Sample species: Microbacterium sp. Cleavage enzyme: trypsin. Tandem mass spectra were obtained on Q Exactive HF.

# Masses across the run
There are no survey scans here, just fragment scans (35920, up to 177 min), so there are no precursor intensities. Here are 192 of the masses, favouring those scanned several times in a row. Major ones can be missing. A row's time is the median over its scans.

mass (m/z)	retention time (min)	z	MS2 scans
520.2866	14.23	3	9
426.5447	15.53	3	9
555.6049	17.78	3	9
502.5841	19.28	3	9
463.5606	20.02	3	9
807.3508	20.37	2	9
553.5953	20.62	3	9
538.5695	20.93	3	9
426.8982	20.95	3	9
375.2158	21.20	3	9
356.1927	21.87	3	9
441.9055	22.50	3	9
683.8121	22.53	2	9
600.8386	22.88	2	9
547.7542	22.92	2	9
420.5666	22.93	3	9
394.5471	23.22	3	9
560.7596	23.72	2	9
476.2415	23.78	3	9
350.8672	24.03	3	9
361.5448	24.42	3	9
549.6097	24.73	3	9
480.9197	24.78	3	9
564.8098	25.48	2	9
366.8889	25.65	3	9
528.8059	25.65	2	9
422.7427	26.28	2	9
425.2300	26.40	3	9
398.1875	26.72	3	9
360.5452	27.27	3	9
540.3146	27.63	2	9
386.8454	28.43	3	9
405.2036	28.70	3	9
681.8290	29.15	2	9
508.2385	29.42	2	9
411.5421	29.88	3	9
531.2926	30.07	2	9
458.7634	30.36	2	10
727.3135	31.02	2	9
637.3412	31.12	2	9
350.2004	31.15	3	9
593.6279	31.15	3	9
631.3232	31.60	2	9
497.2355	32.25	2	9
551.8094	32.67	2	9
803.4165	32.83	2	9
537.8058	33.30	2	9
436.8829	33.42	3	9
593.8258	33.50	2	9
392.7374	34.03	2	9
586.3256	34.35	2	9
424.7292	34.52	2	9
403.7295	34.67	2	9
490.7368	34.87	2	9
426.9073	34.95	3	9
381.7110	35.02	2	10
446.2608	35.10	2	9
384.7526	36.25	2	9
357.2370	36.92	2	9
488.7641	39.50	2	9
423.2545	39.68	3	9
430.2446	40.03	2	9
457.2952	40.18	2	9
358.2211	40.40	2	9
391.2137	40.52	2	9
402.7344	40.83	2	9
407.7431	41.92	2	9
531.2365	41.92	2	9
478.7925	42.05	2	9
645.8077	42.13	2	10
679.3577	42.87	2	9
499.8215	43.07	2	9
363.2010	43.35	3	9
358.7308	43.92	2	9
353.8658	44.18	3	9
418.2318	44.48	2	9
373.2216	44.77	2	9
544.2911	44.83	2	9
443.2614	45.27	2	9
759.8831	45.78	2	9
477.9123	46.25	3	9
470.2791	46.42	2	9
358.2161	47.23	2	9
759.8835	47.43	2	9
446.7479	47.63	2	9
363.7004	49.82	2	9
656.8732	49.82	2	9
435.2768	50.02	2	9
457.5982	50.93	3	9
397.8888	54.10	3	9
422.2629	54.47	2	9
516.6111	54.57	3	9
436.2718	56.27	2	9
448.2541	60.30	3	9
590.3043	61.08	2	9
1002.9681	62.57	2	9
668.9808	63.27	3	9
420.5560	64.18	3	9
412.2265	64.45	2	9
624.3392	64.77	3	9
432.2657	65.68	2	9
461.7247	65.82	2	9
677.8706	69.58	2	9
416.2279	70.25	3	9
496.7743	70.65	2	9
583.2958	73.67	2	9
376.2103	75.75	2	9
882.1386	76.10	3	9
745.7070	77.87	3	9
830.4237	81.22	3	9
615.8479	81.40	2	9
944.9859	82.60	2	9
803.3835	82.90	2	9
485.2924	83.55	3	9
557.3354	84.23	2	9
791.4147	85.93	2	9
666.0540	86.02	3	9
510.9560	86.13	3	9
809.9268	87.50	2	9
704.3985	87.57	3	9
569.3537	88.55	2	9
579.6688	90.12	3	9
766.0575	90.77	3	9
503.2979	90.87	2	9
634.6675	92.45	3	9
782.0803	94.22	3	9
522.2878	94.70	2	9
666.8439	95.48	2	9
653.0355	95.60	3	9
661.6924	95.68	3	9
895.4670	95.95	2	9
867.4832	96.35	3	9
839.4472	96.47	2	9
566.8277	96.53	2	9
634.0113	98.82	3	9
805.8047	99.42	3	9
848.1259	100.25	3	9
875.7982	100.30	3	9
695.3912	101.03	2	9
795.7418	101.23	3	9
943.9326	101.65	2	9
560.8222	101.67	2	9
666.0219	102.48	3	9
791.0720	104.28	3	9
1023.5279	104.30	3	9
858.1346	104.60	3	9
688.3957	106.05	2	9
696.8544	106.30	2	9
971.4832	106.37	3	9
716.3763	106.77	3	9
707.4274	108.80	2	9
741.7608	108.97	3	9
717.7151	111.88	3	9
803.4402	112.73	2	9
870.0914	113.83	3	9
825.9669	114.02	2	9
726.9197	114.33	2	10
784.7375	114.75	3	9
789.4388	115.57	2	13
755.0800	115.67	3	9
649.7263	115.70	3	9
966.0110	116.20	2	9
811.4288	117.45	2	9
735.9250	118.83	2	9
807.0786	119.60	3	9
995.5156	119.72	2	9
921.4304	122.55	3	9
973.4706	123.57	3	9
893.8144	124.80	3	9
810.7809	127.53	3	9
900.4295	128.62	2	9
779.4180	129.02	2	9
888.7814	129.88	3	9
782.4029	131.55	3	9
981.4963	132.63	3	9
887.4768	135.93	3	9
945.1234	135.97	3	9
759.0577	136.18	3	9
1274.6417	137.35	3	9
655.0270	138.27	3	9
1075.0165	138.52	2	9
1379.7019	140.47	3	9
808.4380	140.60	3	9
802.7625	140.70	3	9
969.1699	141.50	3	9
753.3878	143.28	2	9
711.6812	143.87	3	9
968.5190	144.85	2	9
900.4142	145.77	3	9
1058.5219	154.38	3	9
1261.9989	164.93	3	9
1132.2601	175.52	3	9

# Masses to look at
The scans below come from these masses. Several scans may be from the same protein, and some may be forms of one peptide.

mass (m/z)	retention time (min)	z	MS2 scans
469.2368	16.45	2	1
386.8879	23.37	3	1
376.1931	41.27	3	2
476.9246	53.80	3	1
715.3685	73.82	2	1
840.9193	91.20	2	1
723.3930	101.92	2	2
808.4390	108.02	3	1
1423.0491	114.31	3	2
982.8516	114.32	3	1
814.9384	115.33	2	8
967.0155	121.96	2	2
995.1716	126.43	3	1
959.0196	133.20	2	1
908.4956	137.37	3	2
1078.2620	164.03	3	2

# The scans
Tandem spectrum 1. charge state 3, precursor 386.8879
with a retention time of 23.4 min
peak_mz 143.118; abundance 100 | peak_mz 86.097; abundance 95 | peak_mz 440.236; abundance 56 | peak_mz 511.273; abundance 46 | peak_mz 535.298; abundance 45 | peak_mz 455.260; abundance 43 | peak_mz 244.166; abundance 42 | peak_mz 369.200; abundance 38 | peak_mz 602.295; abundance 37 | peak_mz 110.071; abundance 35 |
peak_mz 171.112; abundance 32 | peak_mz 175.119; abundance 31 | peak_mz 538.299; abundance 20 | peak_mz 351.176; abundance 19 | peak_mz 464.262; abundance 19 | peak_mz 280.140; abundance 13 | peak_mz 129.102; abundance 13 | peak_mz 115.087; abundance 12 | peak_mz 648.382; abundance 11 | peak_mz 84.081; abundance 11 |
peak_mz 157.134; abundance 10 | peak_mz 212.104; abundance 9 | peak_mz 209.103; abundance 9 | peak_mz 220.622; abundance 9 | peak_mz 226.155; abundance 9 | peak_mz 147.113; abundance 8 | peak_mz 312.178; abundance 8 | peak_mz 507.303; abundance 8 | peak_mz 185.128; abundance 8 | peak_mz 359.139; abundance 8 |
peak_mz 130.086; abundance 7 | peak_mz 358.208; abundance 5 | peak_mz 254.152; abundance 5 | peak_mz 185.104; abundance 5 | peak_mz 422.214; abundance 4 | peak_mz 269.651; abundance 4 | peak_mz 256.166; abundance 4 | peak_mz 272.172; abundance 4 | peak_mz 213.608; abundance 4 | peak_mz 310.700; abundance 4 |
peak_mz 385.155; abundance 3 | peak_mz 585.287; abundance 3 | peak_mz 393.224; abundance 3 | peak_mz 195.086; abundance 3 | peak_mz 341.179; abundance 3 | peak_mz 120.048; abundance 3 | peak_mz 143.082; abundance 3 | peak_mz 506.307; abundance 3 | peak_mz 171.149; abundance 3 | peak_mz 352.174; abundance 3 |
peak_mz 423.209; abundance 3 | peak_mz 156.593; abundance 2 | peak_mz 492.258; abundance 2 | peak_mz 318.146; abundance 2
Proposed sequence: AAHALALAAGHR
ID confidence: 99%
Next best: nothing close
Source protein: 3-hydroxyisobutyrate dehydrogenase (mmsB, A0ACD4B4L6, Microbacterium maritypicum)
Fragment matches: 175.12 is y1 +R; 312.18 is y2 +H; 156.59 is y2++; 369.20 is y3 +G; 185.10 is y3++; 440.24 is y4 +A; 220.62 is y4++; 511.27 is y5 +A; 143.08 is b2 +AA; 280.14 is b3 +H; 351.18 is b4 +A; 464.26 is b5 +L; 535.30 is b6 +A; 648.38 is b7 +L; 352.17 is y3-NH3; 423.21 is y4-NH3; 115.09 is a2; 507.30 is a6; 157.13 is int AL-CO; 185.13 is int AL; 195.09 is int GH; 209.10 is int AH; 256.17 is int ALA; 393.22 is int AHAL; 86.10 is imm L/I; 110.07 is imm H
Probably mixed in: GLM(+15.99)PNPK (2+), giving 147.11 is y1; 171.11 is b2; 244.17 is y2; 318.15 is b3; 358.21 is y3; 455.26 is y4; 602.30 is y5

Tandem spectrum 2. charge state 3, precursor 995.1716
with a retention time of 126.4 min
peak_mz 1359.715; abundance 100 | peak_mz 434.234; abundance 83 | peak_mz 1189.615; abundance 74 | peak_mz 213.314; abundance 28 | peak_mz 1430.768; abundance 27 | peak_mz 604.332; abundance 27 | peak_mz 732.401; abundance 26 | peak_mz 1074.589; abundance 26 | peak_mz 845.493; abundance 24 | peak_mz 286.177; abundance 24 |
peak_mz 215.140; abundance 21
Proposed sequence: TLAATMTDAATYGTALAGIDTQIQAVSTAR
ID confidence: 90%
Next best: nothing close
Source protein: Flagellin (F6W70_14100, A0AAD3X1E7, Microbacterium maritypicum)
Fragment matches: 434.23 is y4; 604.33 is y6 +AV; 732.40 is y7 +Q; 845.49 is y8 +I; 1074.59 is y10 +TQ; 1189.62 is y11 +D; 1359.72 is y13 +GI; 1430.77 is y14 +A; 215.14 is b2 +TL; 286.18 is b3 +A

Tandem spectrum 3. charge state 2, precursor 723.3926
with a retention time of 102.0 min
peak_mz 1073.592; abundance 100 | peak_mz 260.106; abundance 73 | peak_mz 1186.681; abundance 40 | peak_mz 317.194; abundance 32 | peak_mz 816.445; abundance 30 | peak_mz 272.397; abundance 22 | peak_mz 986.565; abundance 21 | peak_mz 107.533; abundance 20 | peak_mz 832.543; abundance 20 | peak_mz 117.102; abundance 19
Proposed sequence: VC(+57.02)LSGLTAVIDAAR
ID confidence: 90%
Next best: nothing close
Source protein: Probable acetyl-CoA acetyltransferase (MLI01_30240, A0A4Y4BBD5, Microbacterium maritypicum)
Fragment matches: 317.19 is y3 +AAR; 816.45 is y8; 986.57 is y10 +GL; 1073.59 is y11 +S; 1186.68 is y12 +L; 260.11 is b2 +VC(+57.02)

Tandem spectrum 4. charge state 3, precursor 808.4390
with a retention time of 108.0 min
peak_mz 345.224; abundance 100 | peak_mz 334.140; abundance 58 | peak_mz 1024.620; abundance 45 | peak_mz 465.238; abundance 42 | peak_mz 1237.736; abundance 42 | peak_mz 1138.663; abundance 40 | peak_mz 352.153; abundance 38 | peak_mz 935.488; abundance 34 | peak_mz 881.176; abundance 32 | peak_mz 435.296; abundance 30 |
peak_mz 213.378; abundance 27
Proposed sequence: TSYLLAGGGTAGHVNPLLAVADGLR
ID confidence: 90%
Next best: nothing close
Source protein: UDP-N-acetylglucosamine--N-acetylmuramyl-(Pentapeptide) pyrophosphoryl-undecaprenol N-acetylglucosamine transferase (NMQ05_07175, A0ACD4BA64, Microbacterium maritypicum)
Fragment matches: 345.22 is y3 +GLR; 1024.62 is y10; 1138.66 is y11 +N; 1237.74 is y12 +V; 352.15 is b3 +TSY; 465.24 is b4 +L; 334.14 is b3-H2O

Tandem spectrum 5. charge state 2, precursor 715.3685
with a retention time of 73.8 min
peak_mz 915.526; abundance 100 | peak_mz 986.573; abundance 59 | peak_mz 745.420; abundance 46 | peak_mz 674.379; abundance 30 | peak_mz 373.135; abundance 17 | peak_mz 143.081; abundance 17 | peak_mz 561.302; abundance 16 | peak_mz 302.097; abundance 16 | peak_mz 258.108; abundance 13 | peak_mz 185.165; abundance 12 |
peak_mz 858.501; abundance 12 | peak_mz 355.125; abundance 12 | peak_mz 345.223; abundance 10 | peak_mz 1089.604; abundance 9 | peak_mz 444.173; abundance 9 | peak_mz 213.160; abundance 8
Proposed sequence: AADDAAGLAISEGLR
ID confidence: 99%
Next best: nothing close
Source protein: Flagellin (F6W70_14100, A0AAD3X1E7, Microbacterium maritypicum)
Fragment matches: 345.22 is y3 +GLR; 561.30 is y5 +SE; 674.38 is y6 +I; 745.42 is y7 +A; 858.50 is y8 +L; 915.53 is y9 +G; 986.57 is y10 +A; 143.08 is b2 +AA; 258.11 is b3 +D; 373.14 is b4 +D; 444.17 is b5 +A; 355.13 is b4-H2O; 302.10 is int ADD

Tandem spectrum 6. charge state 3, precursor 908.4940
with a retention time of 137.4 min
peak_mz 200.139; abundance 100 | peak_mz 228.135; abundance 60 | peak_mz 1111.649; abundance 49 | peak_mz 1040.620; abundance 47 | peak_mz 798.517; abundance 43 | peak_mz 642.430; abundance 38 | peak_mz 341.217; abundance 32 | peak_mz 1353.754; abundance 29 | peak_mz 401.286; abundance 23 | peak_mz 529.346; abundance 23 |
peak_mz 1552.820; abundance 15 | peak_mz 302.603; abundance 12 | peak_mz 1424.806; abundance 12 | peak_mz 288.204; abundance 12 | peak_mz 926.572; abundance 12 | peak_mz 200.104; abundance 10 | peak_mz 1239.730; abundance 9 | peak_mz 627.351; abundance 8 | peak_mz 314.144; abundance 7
Proposed sequence: NILSQAGTAMLAQANQANQGVLQLLR
ID confidence: 99%
Next best: nothing close
Source protein: Flagellin (F6W70_14100, A0AAD3X1E7, Microbacterium maritypicum)
Fragment matches: 288.20 is y2 +LR; 401.29 is y3 +L; 529.35 is y4 +Q; 642.43 is y5 +L; 798.52 is y7 +GV; 926.57 is y8 +Q; 1040.62 is y9 +N; 1111.65 is y10 +A; 1239.73 is y11 +Q; 1353.75 is y12 +N; 1424.81 is y13 +A; 228.14 is b2 +NI; 341.22 is b3 +L; 627.35 is b6 +SQA; 200.14 is a2; 200.10 is int QA; 314.14 is int QAN

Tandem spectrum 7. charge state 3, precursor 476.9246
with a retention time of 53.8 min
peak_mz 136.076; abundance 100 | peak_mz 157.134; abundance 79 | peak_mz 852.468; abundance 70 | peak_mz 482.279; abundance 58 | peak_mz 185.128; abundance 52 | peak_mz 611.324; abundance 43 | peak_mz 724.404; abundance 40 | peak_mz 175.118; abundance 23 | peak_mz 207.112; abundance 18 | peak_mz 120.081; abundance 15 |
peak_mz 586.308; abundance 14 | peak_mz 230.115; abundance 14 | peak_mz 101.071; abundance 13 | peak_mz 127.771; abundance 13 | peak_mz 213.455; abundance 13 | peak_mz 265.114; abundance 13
Proposed sequence: IAYTQGALEGLHR
ID confidence: 99%
Next best: nothing close
Source protein: Glycoside hydrolase family 1 protein (F6W70_04565, A0AAD3X3M7, Microbacterium maritypicum)
Fragment matches: 175.12 is y1 +R; 482.28 is y4 +GLH; 611.32 is y5 +E; 724.40 is y6 +L; 852.47 is y8 +GA; 185.13 is b2 +IA; 157.13 is a2; 101.07 is imm Q; 136.08 is imm Y

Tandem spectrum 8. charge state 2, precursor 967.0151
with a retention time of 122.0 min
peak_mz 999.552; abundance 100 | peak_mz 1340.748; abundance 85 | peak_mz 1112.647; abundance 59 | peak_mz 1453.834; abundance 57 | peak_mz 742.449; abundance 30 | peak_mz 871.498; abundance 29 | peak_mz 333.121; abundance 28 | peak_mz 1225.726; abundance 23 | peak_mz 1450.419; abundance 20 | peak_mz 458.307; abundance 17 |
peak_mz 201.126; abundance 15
Proposed sequence: GM(+15.99)QFLDLIQEGNLGLIR
ID confidence: 99%
Next best: nothing close
Source protein: RNA polymerase sigma factor (NMQ05_08380, A0ACD4BAZ8, Microbacterium maritypicum)
Fragment matches: 458.31 is y4; 742.45 is y7 +GNL; 871.50 is y8 +E; 999.55 is y9 +Q; 1112.65 is y10 +I; 1225.73 is y11 +L; 1340.75 is y12 +D; 1453.83 is y13 +L; 333.12 is b3 +GM(+15.99)Q

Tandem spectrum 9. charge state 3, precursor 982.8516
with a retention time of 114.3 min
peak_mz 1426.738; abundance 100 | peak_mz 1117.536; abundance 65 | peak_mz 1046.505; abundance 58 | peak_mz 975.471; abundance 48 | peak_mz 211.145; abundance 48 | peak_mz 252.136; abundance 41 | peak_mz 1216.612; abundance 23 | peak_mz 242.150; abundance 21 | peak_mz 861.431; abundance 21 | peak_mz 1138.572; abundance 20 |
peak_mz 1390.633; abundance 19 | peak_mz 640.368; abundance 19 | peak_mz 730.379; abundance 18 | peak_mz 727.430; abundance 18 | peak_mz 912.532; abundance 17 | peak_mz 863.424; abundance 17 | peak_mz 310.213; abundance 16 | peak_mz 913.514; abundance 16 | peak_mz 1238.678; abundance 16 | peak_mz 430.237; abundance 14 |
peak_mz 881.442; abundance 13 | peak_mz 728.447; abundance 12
Proposed sequence: LQVDLAPQDGTPATLPLVAANMNSVTGPR
ID confidence: 90%
Next best: nothing close
Source protein: GMP reductase (guaB1, A0AAD3ZZP7, Microbacterium maritypicum)
Fragment matches: 430.24 is y4; 730.38 is y7 +NSV; 861.43 is y8 +M; 975.47 is y9 +N; 1046.51 is y10 +A; 1117.54 is y11 +A; 1216.61 is y12 +V; 1426.74 is y14 +PL; 242.15 is b2 +LQ; 640.37 is b6; 1138.57 is b11; 211.15 is int LP; 310.21 is int PLV

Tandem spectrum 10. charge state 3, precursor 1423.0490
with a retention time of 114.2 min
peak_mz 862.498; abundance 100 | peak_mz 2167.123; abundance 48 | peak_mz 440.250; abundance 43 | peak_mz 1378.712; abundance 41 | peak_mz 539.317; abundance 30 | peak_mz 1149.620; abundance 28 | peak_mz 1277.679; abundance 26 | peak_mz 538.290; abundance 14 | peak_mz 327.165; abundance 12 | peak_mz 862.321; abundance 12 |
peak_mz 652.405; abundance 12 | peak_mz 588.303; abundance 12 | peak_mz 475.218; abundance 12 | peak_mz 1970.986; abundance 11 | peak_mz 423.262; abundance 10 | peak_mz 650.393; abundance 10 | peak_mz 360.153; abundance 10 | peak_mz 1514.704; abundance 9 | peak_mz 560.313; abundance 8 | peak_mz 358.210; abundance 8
Proposed sequence: FTEPLPTGAIVISSNDDEDVPVYSTQITGATADPVKDYLK
ID confidence: 90%
Next best: nothing close
Source protein: RNA polymerase sigma factor (NMQ05_08380, A0ACD4BAZ8, Microbacterium maritypicum)
Fragment matches: 423.26 is y3 +YLK; 538.29 is y4 +D; 862.50 is y7 +PVK; 1149.62 is y10 +TAD; 1277.68 is y12 +GA; 1378.71 is y13 +T; 1970.99 is y18; 2167.12 is y20 +PV; 1514.70 is y28++; 475.22 is b4; 588.30 is b5 +L; 360.15 is b3-H2O; 327.17 is int PTGA; 440.25 is int DPVK; 539.32 is int PTGAIV

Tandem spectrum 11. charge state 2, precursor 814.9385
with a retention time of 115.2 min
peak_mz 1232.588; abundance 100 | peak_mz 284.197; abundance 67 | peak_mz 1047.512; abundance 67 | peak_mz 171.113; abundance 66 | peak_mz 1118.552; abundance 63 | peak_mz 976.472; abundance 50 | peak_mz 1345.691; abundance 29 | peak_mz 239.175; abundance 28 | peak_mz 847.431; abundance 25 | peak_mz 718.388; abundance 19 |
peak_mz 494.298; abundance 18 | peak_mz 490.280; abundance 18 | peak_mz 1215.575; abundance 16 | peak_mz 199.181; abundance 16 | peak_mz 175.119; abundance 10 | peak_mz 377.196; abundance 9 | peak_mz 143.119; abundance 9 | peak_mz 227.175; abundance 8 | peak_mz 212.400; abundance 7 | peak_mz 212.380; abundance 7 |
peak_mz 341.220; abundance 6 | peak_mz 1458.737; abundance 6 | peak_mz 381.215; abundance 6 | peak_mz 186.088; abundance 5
Proposed sequence: VALLNAAEEVELAMR
ID confidence: 99%
Next best: nothing close
Source protein: RNA polymerase sigma factor (NMQ05_08380, A0ACD4BAZ8, Microbacterium maritypicum)
Fragment matches: 175.12 is y1 +R; 377.20 is y3 +AM; 490.28 is y4 +L; 718.39 is y6 +VE; 847.43 is y7 +E; 976.47 is y8 +E; 1047.51 is y9 +A; 1118.55 is y10 +A; 1232.59 is y11 +N; 1345.69 is y12 +L; 171.11 is b2 +VA; 284.20 is b3 +L; 1215.58 is y11-NH3; 494.30 is b5-NH3; 143.12 is a2; 186.09 is int NA; 199.18 is int LL-CO; 227.18 is int LL; 341.22 is int LLN

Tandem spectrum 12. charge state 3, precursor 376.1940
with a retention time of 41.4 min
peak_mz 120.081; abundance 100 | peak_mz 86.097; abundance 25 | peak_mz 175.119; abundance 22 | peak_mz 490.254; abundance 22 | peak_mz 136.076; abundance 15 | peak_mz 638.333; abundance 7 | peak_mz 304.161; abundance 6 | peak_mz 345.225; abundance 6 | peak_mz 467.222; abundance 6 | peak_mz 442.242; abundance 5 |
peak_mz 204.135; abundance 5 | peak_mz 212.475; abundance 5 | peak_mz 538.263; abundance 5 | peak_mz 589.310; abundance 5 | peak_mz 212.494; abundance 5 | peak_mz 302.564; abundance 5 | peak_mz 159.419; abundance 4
Proposed sequence: FGRLDAYER
ID confidence: 99%
Next best: nothing close
Source protein: GMP reductase (guaB1, A0AAD3ZZP7, Microbacterium maritypicum)
Fragment matches: 175.12 is y1 +R; 304.16 is y2 +E; 467.22 is y3 +Y; 538.26 is y4 +A; 490.25 is y8++; 589.31 is b5; 442.24 is int GRLD; 86.10 is imm L/I; 120.08 is imm F; 136.08 is imm Y

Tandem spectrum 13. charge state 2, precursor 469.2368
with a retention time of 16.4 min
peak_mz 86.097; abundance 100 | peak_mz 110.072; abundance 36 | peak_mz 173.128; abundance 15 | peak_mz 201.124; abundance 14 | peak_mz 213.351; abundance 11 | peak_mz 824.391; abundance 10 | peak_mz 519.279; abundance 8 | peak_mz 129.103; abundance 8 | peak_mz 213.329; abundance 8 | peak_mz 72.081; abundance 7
Proposed sequence: LSAM(+15.99)TAAEK
ID confidence: 90%
Next best: nothing close
Source protein: RNA polymerase sigma factor (NMQ05_08380, A0ACD4BAZ8, Microbacterium maritypicum)
Fragment matches: 519.28 is y5; 824.39 is y8 +SAM(+15.99); 201.12 is b2 +LS; 129.10 is y1-H2O; 173.13 is a2; 86.10 is imm L/I

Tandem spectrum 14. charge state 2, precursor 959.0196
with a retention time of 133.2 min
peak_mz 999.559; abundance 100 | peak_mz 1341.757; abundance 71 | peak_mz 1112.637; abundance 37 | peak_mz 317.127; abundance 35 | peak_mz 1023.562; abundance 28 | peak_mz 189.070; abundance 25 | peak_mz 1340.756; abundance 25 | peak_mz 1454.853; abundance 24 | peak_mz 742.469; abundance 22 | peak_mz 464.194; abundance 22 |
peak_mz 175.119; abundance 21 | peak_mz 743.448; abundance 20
Against scan 8, the neutral mass is about 15.99 Da lighter. Shared peaks include that scan's y9, y10 and y12. Shifted by that mass: scan 8's b3 to 317.13.
Proposed sequence: GMQFLDLIQEGNLGLIR
ID confidence: 99%
Next best: nothing close
Source protein: RNA polymerase sigma factor (NMQ05_08380, A0ACD4BAZ8, Microbacterium maritypicum)
Fragment matches: 175.12 is y1 +R; 742.47 is y7; 999.56 is y9 +QE; 1112.64 is y10 +I; 1340.76 is y12 +DL; 189.07 is b2 +GM; 317.13 is b3 +Q; 464.19 is b4 +F

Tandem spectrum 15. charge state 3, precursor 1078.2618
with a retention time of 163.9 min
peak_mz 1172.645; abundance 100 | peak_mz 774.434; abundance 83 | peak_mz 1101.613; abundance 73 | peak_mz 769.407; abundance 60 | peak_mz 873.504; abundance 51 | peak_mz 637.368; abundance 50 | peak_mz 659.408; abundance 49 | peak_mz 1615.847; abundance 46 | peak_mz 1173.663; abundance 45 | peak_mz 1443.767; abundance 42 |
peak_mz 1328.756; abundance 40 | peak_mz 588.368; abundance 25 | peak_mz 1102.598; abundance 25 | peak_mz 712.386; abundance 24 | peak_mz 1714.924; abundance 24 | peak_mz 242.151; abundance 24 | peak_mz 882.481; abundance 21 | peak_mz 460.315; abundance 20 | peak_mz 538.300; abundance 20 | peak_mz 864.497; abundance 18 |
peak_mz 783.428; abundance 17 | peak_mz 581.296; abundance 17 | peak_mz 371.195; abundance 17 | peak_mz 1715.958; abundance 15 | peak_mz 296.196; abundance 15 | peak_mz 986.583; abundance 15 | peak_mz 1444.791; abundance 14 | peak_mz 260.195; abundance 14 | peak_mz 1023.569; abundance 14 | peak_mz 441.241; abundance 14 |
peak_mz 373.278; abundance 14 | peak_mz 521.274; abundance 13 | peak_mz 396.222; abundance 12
Proposed sequence: AVAELDLGLPVVAGNVVTADGVADLVDAGASILK
ID confidence: 99%
Next best: nothing close
Source protein: GMP reductase (guaB1, A0AAD3ZZP7, Microbacterium maritypicum)
Fragment matches: 260.20 is y2 +LK; 373.28 is y3 +I; 460.32 is y4 +S; 588.37 is y6 +GA; 659.41 is y7 +A; 774.43 is y8 +D; 873.50 is y9 +V; 986.58 is y10 +L; 1101.61 is y11 +D; 1172.65 is y12 +A; 1328.76 is y14 +GV; 1443.77 is y15 +D; 1615.85 is y17 +TA; 1714.92 is y18 +V; 242.15 is b3 +AVA; 371.20 is b4 +E; 712.39 is b7 +LDL; 769.41 is b8 +G; 882.48 is b9 +L; 581.30 is b6-H2O; 864.50 is b9-H2O; 296.20 is int PVV; 538.30 is int PVVAGN

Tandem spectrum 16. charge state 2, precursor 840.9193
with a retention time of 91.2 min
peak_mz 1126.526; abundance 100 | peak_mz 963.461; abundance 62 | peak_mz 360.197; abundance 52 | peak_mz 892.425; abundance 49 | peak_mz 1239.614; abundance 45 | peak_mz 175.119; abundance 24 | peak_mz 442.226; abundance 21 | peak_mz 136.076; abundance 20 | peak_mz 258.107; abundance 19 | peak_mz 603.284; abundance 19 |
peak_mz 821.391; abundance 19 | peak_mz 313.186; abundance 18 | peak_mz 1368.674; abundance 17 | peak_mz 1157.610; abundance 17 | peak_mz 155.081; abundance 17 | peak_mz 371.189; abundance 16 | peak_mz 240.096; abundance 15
Proposed sequence: LAQEIYAAFAAGDGAGR
ID confidence: 99%
Next best: nothing close
Source protein: 3-hydroxyisobutyrate dehydrogenase (mmsB, A0ACD4B4L6, Microbacterium maritypicum)
Fragment matches: 175.12 is y1 +R; 360.20 is y4 +GAG; 603.28 is y7 +AGD; 821.39 is y9 +FA; 892.43 is y10 +A; 963.46 is y11 +A; 1126.53 is y12 +Y; 1239.61 is y13 +I; 313.19 is b3 +LAQ; 442.23 is b4 +E; 240.10 is int QE-H2O; 258.11 is int QE; 371.19 is int QEI; 136.08 is imm Y

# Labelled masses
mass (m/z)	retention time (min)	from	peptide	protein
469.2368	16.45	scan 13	LSAM(+15.99)TAAEK	RNA polymerase sigma factor (A0ACD4BAZ8)
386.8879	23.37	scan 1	AAHALALAAGHR	mmsB
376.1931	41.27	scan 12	FGRLDAYER	guaB1
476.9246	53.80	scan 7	IAYTQGALEGLHR	Glycoside hydrolase family 1 protein (A0AAD3X3M7)
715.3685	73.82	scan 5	AADDAAGLAISEGLR	Flagellin (A0AAD3X1E7)
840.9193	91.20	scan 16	LAQEIYAAFAAGDGAGR	mmsB
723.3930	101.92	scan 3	VC(+57.02)LSGLTAVIDAAR	Probable acetyl-CoA acetyltransferase (A0A4Y4BBD5)
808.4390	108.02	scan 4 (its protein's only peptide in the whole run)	TSYLLAGGGTAGHVNPLLAVADGLR	UDP-N-acetylglucosamine--N-acetylmuramyl-(Pentapeptide) pyrophosphoryl-undecaprenol N-acetylglucosamine transferase (A0ACD4BA64) (rests on one peptide)
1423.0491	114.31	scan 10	FTEPLPTGAIVISSNDDEDVPVYSTQITGATADPVKDYLK	RNA polymerase sigma factor (A0ACD4BAZ8)
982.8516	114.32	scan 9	LQVDLAPQDGTPATLPLVAANMNSVTGPR	guaB1
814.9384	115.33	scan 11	VALLNAAEEVELAMR	RNA polymerase sigma factor (A0ACD4BAZ8)
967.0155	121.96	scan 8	GM(+15.99)QFLDLIQEGNLGLIR	RNA polymerase sigma factor (A0ACD4BAZ8)
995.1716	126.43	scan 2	TLAATMTDAATYGTALAGIDTQIQAVSTAR	Flagellin (A0AAD3X1E7)
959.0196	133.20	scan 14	GMQFLDLIQEGNLGLIR	RNA polymerase sigma factor (A0ACD4BAZ8)
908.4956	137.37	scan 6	NILSQAGTAMLAQANQANQGVLQLLR	Flagellin (A0AAD3X1E7)
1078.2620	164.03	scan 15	AVAELDLGLPVVAGNVVTADGVADLVDAGASILK	guaB1

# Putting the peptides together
- Scans 1 and 16: 2 peptides of 3-hydroxyisobutyrate dehydrogenase (mmsB, A0ACD4B4L6, Microbacterium maritypicum). These scans cover residues 108-119 and 271-287 of its 301 residues.
- Scans 2, 5 and 6: 3 peptides of Flagellin (F6W70_14100, A0AAD3X1E7, Microbacterium maritypicum). These scans cover residues 41-55, 175-204 and 251-276 of its 276 residues.
- Scans 8, 10, 11, 13 and 14: 4 peptides of RNA polymerase sigma factor (NMQ05_08380, A0ACD4BAZ8, Microbacterium maritypicum). These scans cover residues 80-119, 124-138, 149-157 and 198-214 of its 412 residues.
- Scans 9, 12 and 15: 3 peptides of GMP reductase (guaB1, A0AAD3ZZP7, Microbacterium maritypicum). These scans cover residues 30-58, 266-299 and 402-410 of its 484 residues.